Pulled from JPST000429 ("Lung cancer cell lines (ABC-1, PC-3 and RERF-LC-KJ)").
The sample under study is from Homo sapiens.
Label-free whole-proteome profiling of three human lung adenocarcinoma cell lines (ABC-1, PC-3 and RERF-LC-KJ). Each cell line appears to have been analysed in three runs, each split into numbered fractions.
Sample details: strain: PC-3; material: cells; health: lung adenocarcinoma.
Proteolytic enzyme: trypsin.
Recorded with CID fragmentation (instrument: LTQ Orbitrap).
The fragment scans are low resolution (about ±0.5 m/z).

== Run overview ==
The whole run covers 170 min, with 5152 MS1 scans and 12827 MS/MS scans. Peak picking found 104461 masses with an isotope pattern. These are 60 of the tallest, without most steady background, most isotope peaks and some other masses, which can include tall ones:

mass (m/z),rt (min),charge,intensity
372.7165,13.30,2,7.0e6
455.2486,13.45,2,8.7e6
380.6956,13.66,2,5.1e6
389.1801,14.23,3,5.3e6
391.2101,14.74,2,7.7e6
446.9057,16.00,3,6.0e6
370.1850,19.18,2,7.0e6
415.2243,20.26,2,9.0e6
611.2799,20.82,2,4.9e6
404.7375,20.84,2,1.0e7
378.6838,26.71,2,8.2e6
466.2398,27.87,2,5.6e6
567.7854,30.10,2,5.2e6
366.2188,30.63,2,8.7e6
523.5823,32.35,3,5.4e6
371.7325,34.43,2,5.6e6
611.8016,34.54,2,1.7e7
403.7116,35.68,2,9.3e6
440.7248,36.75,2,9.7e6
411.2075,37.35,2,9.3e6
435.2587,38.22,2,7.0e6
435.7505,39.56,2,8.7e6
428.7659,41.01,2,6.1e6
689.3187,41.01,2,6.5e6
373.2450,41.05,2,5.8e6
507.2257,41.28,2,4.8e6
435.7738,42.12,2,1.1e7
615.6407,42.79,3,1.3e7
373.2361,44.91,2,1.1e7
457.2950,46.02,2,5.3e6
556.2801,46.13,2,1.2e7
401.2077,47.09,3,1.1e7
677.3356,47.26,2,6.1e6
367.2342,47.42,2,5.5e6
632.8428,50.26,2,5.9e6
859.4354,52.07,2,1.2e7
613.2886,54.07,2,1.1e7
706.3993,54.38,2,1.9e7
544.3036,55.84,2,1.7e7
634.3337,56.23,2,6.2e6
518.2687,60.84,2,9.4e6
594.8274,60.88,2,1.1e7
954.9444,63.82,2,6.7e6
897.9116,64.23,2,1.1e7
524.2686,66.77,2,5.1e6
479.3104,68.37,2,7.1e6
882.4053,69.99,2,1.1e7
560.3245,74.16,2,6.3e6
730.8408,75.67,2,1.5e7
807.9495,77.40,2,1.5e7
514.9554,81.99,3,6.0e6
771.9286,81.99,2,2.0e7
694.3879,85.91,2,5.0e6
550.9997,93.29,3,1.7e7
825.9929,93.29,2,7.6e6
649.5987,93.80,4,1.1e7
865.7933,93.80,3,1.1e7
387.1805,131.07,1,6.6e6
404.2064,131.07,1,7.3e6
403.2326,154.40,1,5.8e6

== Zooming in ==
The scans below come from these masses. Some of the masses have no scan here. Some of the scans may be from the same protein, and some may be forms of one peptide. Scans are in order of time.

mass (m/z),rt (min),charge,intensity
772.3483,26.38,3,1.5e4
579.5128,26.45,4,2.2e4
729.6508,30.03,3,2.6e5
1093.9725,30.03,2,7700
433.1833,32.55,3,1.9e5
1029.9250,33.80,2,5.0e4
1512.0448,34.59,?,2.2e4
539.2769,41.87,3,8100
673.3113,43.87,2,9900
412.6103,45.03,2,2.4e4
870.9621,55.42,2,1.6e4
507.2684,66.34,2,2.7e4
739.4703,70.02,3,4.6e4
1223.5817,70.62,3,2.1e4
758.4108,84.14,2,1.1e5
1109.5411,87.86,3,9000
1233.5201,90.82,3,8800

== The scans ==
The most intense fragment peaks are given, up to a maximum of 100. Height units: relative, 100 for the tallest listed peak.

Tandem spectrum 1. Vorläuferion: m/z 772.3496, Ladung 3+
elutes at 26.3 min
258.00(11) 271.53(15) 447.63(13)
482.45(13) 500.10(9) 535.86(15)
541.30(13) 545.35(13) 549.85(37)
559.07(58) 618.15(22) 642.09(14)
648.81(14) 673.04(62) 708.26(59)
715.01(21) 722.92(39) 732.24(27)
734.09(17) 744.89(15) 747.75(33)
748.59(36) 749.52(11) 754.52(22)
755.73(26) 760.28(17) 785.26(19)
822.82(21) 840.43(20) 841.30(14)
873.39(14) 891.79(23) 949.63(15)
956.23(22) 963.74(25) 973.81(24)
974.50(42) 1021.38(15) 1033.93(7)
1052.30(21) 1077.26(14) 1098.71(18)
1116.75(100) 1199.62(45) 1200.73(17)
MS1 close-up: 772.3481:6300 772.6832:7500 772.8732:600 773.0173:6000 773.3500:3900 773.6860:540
Assignments: y4 447.63; y7 +EGD 748.59; y11 1116.75; y11^2+ 559.07; y15^2+ 785.26; b6 747.75; b8 +PE 973.81; b9^2+ +P 535.86; b10 +E 1199.62; b11^2+ +P 648.81; b19^2+ 1021.38; y18^2+ or b18^2+ 963.74; y7 13C 749.52; b10 13C 1200.73
Putative peptide: KSC[+71.0371]VEEPEPEPEAAEGDGDKK
Reliability: 90%
Source protein: Hepatoma-derived growth factor (HDGF, P51858)

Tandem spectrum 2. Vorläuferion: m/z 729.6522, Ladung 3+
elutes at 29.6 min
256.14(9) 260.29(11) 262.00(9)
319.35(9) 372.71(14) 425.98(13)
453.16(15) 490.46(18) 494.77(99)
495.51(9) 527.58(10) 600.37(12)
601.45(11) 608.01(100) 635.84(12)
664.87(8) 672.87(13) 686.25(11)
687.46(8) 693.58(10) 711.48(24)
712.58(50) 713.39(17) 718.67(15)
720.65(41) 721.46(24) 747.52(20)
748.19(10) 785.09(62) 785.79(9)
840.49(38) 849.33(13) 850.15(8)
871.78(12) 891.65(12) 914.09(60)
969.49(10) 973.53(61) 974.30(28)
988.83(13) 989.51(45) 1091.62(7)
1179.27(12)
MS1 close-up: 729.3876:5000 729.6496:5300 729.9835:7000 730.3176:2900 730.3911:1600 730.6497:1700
Relative to scan 1, the neutral mass is about 128.09 Da lighter. The peaks in common include scan 1's b6 and b8. Shifted by that mass, divided by the ion's charge: that scan's y4 to 319.35 (y3 here), y11^2+ to 494.77 (y10^2+ here).
Assignments: y3 +GDK 319.35; y9 891.65; y10^2+ +P 494.77; y12^2+ +PE 608.01; y14^2+ +PE 720.65; y15^2+ +E 785.79; b6 747.52; b8 +PE 973.53; b15^2+ 849.33; b10^2+ or b5-H2O 600.37
Putative peptide: KSC[+71.0371]VEEPEPEPEAAEGDGDK
Reliability: 90%
Source protein: Hepatoma-derived growth factor (HDGF, P51858)

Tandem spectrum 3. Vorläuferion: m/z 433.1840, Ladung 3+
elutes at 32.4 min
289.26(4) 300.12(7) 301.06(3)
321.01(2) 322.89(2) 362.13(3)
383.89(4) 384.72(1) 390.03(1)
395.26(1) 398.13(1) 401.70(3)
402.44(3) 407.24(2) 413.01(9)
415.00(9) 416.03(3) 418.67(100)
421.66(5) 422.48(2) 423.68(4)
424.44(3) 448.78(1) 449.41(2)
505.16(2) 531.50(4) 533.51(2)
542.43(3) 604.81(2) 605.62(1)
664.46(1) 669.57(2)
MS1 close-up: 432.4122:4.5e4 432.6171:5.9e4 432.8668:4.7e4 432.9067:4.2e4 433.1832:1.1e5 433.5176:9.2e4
Assignments: y7^2+ 413.01; b3 +C[+71.0371]GG 289.26; b7 531.50
Putative peptide: C[+71.0371]GGAGGGYAPSC[+71.0371]R
Reliability: 70%
Other contenders: another sequence or form (confidence 30%)
Source protein: Transmembrane protein 151B (TMEM151B, Q8IW70), if the peptide is right

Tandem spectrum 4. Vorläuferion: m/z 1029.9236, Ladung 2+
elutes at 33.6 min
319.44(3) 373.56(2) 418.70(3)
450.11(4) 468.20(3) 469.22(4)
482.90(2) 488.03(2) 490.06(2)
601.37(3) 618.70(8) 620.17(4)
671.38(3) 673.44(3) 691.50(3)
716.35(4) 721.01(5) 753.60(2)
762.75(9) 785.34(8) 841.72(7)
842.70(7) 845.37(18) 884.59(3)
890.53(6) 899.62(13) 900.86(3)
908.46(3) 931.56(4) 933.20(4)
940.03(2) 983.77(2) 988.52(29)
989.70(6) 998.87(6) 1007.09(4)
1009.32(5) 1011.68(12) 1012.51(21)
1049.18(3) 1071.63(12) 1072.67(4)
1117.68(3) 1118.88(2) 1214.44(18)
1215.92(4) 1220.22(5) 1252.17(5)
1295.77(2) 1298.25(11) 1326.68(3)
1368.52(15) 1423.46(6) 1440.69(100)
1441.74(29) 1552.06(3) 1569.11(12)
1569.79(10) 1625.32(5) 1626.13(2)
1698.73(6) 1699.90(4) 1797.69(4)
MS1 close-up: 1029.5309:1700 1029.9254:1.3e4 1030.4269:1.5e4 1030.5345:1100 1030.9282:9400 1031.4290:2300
Compared with scan 2, this peptide measures about 128.10 Da lighter. Recurring here: that scan's y3, y14^2+ and y15^2+. Moved by the same mass: that scan's b8 to 845.37 (b7 here).
Assignments: y3 +GDK 319.44; y6 +EGD 620.17; y7 +A 691.50; y10 +PEA 988.52; y11 +E 1117.68; y12 +P 1214.44; y14 +PE 1440.69; y14^2+ 721.01; y15 +E 1569.79; y15^2+ 785.34; y16 +E 1698.73; y17^2+ +V 899.62; b6 716.35; b7 +E 845.37; b9 +PE 1071.63; b12 +PEA 1368.52; y7-H2O 673.44; y13-NH3 1326.68; b5-H2O 601.37; y10 13C 989.70; b9 13C 1072.67; y14 13C 1441.74; y16 13C 1699.90
Putative peptide: SC[+71.0371]VEEPEPEPEAAEGDGDK
Reliability: 90%
Source protein: Hepatoma-derived growth factor (HDGF, P51858)

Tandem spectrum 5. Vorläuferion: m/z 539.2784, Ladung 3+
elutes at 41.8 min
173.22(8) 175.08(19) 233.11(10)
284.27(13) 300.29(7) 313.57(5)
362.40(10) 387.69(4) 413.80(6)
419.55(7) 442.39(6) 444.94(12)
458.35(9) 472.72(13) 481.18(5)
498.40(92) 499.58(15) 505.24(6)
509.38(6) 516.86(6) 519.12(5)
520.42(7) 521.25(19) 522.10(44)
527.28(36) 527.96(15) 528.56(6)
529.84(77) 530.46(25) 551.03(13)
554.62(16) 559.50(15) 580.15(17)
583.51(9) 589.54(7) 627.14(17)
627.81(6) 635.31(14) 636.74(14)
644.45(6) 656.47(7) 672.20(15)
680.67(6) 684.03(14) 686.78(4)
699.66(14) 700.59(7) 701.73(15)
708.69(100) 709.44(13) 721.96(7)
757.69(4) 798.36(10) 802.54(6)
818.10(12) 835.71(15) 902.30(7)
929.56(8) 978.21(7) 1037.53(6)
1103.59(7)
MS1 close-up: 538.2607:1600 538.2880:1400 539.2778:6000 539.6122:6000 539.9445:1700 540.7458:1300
Assignments: y1 +R 175.08; y4 +AIV 458.35; y5 +T 559.50; y12^2+ 644.45; b2 +DG 173.22; b5 +RPT 527.28; b6 +E 656.47; b8^2+ +LG 413.80; b9^2+ +G 442.39; b11^2+ +C[+71.0371]T 580.15; b13^2+ +AI 672.20; y12-H2O^2+ 635.31; b5-H2O 509.38; b10-H2O^2+ 520.42
Putative peptide: DGRPTELGGC[+71.0371]TAIVR
Reliability: 90%
Source protein: VIP36-like protein (LMAN2L, Q9H0V9)

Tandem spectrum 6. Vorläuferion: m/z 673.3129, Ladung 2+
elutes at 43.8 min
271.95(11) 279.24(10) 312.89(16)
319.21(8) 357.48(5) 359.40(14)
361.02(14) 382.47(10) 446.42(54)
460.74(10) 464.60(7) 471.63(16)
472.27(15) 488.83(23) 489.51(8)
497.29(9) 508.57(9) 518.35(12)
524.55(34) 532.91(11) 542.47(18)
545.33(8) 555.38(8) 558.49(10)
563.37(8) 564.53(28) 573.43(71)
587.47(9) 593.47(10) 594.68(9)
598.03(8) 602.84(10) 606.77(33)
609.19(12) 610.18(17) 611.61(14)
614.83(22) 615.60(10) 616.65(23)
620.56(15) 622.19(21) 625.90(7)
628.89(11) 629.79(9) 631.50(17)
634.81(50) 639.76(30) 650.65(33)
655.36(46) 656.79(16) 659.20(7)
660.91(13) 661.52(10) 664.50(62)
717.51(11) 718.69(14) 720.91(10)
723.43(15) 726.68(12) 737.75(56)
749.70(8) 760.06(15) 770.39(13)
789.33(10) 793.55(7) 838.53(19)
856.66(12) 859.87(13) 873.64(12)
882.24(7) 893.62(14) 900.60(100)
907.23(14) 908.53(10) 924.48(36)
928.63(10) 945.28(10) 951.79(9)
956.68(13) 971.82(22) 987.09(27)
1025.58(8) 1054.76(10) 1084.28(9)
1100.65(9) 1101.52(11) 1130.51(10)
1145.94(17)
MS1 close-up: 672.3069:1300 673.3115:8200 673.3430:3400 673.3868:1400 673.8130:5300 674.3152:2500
Assignments: y3 +SPR 359.40; y5 +FS 593.47; y6 +G 650.65; y7 +S 737.75; y8 +Y 900.60; y9 +A 971.82; y10^2+ +C[+71.0371] 573.43; b3-H2O 357.48; y4 or b4 446.42; precursor-H2O^2+ 664.50
Putative peptide: LSC[+71.0371]AYSGFSSPR
Reliability: 90%
Source protein: Junctional adhesion molecule A (F11R, Q9Y624)

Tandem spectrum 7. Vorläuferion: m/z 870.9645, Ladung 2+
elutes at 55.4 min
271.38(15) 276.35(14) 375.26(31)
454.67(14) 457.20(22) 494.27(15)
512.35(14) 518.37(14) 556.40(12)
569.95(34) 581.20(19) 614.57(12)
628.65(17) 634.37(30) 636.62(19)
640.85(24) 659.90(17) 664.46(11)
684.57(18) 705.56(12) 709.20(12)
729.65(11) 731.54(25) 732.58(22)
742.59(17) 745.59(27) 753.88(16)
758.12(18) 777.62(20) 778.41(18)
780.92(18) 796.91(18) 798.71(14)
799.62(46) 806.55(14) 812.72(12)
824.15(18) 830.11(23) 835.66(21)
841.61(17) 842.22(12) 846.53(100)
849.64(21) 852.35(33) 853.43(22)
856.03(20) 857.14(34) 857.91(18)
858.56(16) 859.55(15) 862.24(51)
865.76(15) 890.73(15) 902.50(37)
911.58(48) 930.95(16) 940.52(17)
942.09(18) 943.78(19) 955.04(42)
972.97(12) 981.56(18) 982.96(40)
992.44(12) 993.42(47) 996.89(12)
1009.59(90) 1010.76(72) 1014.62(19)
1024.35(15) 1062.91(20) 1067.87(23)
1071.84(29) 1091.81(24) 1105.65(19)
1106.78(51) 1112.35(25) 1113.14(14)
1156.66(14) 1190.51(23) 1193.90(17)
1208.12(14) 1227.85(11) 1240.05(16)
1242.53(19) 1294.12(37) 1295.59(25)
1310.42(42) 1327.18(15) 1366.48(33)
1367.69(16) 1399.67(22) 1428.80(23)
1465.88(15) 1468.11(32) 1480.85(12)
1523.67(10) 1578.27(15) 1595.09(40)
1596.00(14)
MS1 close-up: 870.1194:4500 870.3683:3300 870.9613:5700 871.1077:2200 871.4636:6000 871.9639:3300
Assignments: y2 +EK 276.35; y3 +V 375.26; y10 1227.85; y10^2+ 614.57; y14^2+ 835.66; b7 799.62; b9 +PL 1009.59; b10 +P 1106.78; b13 +MEV 1465.88; b14 +E 1595.09; precursor-H2O^2+ 862.24; b9 13C 1010.76; b14 13C 1596.00
Putative peptide: ATLEVERPLPMEVEK
Reliability: 98%
Source protein: Hepatoma-derived growth factor (HDGF, P51858)

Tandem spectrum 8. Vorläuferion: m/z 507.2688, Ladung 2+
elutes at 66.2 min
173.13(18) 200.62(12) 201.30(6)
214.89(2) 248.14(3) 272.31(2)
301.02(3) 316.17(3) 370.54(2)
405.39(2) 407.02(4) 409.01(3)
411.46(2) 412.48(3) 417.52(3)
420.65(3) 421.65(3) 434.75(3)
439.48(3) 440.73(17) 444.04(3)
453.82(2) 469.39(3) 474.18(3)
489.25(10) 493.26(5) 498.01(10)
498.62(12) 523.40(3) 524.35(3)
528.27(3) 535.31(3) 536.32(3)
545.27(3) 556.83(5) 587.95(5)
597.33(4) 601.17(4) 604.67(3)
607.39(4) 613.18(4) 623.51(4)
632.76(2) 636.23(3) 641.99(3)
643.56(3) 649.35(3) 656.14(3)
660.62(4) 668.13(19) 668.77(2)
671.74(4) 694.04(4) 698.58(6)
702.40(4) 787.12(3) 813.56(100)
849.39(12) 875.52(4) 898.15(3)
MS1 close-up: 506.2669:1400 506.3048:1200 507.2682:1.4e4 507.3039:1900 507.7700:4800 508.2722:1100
Assignments: y6 698.58; y7 +D 813.56; b2 +VT 201.30; b3 +D 316.17; b6 +YGA 607.39; b8-H2O 849.39; a2 173.13; precursor-H2O^2+ 498.62
Putative peptide: VTDYGAFIK
Reliability: 70%
Other contenders: another sequence or form (confidence 30%)
Source protein: Zinc finger CCHC domain-containing protein 17 (ZCCHC17, Q9NP64), if the peptide is right

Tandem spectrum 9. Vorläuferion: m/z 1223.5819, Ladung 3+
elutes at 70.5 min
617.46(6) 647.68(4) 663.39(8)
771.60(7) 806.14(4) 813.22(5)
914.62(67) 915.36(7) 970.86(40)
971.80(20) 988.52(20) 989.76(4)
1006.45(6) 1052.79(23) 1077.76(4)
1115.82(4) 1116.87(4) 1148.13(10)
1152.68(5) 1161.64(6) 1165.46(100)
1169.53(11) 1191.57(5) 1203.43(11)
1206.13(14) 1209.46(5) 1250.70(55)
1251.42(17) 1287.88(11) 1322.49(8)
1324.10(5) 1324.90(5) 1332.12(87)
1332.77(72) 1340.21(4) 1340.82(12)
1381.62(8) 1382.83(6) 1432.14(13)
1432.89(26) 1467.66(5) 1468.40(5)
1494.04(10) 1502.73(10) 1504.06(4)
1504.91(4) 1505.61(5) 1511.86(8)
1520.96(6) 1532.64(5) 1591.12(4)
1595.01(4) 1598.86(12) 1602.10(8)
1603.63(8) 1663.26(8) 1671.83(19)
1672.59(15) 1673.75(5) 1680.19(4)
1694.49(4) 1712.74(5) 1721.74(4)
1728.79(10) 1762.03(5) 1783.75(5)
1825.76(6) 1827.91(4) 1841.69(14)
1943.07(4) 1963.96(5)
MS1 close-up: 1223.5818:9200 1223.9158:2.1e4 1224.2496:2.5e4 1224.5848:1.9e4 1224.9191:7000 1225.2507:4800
Assignments: y11 1165.46; y14 +EAH 1502.73; y17 +PLD 1827.91; y17^2+ 914.62; y18^2+ +L 970.86; y19^2+ +Y 1052.79; y23^2+ 1250.70; y24^2+ +Y 1332.12; y25^2+ +V 1381.62; y26^2+ +T 1432.14; y27^2+ +A 1467.66; y31^2+ 1671.83; y32^3+ +V 1148.13; b10 1006.45; b11 +Y 1169.53; b13 +GN 1340.82; b16 +PQY 1728.79; b17 +L 1841.69; b30^2+ 1603.63; b33^2+ +PYG 1762.03; b10-H2O 988.52; b12-NH3 1209.46; y31-NH3^2+ or y31-H2O^2+ 1663.26
Putative peptide: NLVFSSSATVYGNPQYLPLDEAHPTGGC[+71.0371]TNPYGK
Reliability: 90%
Source protein: UDP-glucose 4-epimerase (GALE, Q14376)

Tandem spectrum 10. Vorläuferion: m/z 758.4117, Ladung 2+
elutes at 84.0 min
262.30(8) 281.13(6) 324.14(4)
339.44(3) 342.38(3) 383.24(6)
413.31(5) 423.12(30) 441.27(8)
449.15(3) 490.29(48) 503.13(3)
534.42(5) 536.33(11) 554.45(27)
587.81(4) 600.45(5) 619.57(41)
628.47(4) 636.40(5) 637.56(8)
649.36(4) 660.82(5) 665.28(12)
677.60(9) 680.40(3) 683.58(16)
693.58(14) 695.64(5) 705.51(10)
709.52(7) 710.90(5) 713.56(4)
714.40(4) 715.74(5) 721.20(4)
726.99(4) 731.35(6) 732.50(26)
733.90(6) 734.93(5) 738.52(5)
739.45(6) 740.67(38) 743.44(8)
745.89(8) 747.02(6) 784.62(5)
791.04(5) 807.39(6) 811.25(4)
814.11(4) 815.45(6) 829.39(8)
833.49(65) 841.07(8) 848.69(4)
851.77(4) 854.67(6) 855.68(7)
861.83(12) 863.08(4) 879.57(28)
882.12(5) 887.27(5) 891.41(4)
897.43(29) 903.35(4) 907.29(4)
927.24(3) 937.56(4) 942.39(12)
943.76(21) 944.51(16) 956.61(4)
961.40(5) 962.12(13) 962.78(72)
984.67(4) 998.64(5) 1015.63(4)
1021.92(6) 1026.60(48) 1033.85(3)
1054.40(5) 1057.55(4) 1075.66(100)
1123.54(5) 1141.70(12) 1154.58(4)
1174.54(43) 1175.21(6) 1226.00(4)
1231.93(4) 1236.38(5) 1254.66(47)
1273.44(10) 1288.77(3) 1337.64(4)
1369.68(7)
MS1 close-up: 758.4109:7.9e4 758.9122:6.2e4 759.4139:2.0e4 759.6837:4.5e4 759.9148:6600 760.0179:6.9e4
Assignments: y2 +DK 262.30; y4 +DI 490.29; y5 +E 619.57; y6 +L 732.50; y7 +T 833.49; y8 +E 962.78; y9 +L 1075.66; y10 +V 1174.54; b3 +EIV 342.38; b4 +V 441.27; b5 +L 554.45; b6 +E 683.58; b7 +T 784.62; b8 +L 897.43; b9 +E 1026.60; b10 +D 1141.70; b11 +I 1254.66; y7-H2O 815.45; y8-H2O 944.51; y9-H2O 1057.55; b4-H2O 423.12; b5-H2O 536.33; b6-H2O 665.28; b8-H2O 879.57; a4 413.31
Putative peptide: EIVVLETLEDIDK
Reliability: 99%
Source protein: Reticulocalbin-1 (RCN1, Q15293)

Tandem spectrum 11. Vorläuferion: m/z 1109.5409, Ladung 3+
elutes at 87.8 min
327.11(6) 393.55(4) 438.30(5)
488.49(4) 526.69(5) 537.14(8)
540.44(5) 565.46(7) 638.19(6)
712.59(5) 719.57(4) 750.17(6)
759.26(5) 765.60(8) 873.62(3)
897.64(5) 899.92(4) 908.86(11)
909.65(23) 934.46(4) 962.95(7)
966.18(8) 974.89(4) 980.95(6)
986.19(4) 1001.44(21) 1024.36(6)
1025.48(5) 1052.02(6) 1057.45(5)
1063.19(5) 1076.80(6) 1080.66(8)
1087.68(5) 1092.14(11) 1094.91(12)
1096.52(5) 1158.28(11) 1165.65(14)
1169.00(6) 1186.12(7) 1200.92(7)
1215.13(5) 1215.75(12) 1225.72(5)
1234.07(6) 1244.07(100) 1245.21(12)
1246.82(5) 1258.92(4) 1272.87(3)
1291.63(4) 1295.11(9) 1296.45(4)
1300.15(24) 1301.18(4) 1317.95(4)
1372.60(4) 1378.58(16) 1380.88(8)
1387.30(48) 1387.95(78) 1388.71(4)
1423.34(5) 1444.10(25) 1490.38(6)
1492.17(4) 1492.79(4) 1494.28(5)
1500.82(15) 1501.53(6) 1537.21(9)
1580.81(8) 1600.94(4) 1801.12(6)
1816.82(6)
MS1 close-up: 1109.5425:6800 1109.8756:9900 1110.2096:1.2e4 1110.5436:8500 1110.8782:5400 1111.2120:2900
Assignments: y16 1816.82; y16^2+ 908.86; y18^2+ +AI 1001.44; y22^2+ 1215.13; y23^2+ +G 1244.07; y24^2+ +I 1300.15; y25^2+ +C[+71.0371] 1387.30; y26^2+ +L 1444.10; y27^2+ +N 1500.82; b4 327.11; b12 1225.72; b14-NH3 1380.88; y25-H2O^2+ or y25-NH3^2+ 1378.58
Putative peptide: AALANLC[+71.0371]IGDVITAIDGENTSNMTHLEAQNR
Reliability: 90%
Source protein: PDZ and LIM domain protein 1 (PDLIM1, O00151)

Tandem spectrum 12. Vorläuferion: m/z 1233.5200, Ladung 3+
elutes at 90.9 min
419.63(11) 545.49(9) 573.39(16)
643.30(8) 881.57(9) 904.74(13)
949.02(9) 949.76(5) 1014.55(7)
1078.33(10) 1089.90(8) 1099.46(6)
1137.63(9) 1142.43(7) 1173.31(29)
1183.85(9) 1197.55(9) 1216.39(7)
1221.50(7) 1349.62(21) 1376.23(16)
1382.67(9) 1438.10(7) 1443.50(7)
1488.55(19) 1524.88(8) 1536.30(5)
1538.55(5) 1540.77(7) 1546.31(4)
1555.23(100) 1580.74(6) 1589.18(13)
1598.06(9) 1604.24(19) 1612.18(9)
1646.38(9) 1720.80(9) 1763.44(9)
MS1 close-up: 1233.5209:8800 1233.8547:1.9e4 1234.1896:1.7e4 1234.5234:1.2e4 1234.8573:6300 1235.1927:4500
Assignments: y7 904.74; y11^2+ 643.30; y20^2+ 1173.31; y23^2+ +EYI 1376.23; y26^2+ +DQD 1555.23; b24^2+ 1349.62; b28^2+ 1598.06; y12-NH3 1382.67; y25-H2O^2+ 1488.55; y26-H2O^2+ 1546.31; b28-H2O^2+ 1589.18
Putative peptide: NGDGFVDQDEYIADMFSHEEN(+0.98)GPEPDWVLSER
Reliability: 60%
Other contenders: N(+0.98)GDGFVDQDEYIADMFSHEENGPEPDWVLSER (confidence 25%); another sequence or form (confidence 15%)
The site of the modification is ambiguous.
Source protein: Reticulocalbin-1 (RCN1, Q15293)

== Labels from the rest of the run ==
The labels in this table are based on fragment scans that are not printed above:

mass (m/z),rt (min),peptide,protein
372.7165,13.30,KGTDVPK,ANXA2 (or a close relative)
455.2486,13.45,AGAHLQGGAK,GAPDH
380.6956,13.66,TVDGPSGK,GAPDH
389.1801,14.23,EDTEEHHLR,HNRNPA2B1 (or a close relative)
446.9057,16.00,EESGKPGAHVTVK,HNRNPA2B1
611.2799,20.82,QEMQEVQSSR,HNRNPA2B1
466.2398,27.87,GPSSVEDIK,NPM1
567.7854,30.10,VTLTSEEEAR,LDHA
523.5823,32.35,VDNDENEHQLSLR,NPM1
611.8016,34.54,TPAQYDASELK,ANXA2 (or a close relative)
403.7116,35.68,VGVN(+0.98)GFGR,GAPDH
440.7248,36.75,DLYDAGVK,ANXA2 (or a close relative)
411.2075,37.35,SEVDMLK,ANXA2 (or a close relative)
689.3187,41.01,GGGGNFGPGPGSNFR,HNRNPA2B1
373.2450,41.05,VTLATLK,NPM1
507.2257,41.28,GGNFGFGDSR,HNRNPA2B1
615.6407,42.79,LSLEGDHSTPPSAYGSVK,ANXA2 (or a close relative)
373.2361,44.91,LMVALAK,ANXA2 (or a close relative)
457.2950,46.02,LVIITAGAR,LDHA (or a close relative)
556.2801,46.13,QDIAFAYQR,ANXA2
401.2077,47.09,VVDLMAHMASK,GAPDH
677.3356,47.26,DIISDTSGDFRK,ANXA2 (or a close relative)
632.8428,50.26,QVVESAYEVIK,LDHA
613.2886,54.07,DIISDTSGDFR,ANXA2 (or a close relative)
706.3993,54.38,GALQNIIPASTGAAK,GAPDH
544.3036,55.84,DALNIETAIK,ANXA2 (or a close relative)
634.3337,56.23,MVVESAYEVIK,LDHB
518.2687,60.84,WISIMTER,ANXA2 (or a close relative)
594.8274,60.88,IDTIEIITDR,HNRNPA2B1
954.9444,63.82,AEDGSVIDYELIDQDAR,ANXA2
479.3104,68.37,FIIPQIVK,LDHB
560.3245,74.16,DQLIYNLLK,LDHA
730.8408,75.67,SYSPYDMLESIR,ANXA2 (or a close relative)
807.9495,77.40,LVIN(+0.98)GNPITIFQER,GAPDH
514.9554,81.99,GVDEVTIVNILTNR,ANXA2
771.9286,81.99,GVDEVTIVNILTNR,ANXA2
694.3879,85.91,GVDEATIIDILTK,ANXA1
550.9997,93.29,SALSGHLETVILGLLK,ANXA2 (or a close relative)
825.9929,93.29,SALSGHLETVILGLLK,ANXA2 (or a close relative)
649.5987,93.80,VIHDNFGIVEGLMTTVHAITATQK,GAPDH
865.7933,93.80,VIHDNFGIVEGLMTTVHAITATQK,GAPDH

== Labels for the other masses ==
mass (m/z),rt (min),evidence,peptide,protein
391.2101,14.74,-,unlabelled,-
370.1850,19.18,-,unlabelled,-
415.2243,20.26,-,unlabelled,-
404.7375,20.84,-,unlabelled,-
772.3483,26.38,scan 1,KSC[+71.0371]VEEPEPEPEAAEGDGDKK,HDGF
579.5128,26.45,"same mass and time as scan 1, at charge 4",KSC[+71.0371]VEEPEPEPEAAEGDGDKK,HDGF
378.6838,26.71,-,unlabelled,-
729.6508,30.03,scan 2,KSC[+71.0371]VEEPEPEPEAAEGDGDK,HDGF
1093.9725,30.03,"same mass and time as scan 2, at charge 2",KSC[+71.0371]VEEPEPEPEAAEGDGDK,HDGF
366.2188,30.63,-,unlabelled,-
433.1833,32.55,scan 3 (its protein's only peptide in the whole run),C[+71.0371]GGAGGGYAPSC[+71.0371]R (uncertain),"TMEM151B, if the peptide is right (rests on one peptide)"
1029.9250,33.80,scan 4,SC[+71.0371]VEEPEPEPEAAEGDGDK,HDGF
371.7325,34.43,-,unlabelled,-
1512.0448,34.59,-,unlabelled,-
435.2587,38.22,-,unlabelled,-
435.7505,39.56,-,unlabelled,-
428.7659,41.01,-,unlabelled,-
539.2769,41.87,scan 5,DGRPTELGGC[+71.0371]TAIVR,LMAN2L
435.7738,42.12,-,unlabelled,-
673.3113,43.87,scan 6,LSC[+71.0371]AYSGFSSPR,F11R
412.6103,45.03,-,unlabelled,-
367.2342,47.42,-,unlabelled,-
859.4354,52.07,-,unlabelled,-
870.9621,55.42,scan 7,ATLEVERPLPMEVEK,HDGF
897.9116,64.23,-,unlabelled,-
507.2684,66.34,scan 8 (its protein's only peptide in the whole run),VTDYGAFIK (uncertain),"ZCCHC17, if the peptide is right (rests on one peptide)"
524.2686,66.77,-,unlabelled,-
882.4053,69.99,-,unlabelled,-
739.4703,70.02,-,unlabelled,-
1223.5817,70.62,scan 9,NLVFSSSATVYGNPQYLPLDEAHPTGGC[+71.0371]TNPYGK,GALE
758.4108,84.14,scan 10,EIVVLETLEDIDK,RCN1
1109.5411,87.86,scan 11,AALANLC[+71.0371]IGDVITAIDGENTSNMTHLEAQNR,PDLIM1
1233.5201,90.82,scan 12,NGDGFVDQDEYIADMFSHEEN(+0.98)GPEPDWVLSER (site uncertain),RCN1
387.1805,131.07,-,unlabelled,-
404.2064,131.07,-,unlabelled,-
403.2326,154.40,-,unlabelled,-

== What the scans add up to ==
- Scans 1, 2, 4 and 7: 4 peptides of Hepatoma-derived growth factor (HDGF, P51858). These scans cover residues 106-126 and 183-197 of its 240 residues.
- Scans 10 and 12: 2 peptides of Reticulocalbin-1 (RCN1, Q15293). These scans cover residues 205-249 of its 331 residues.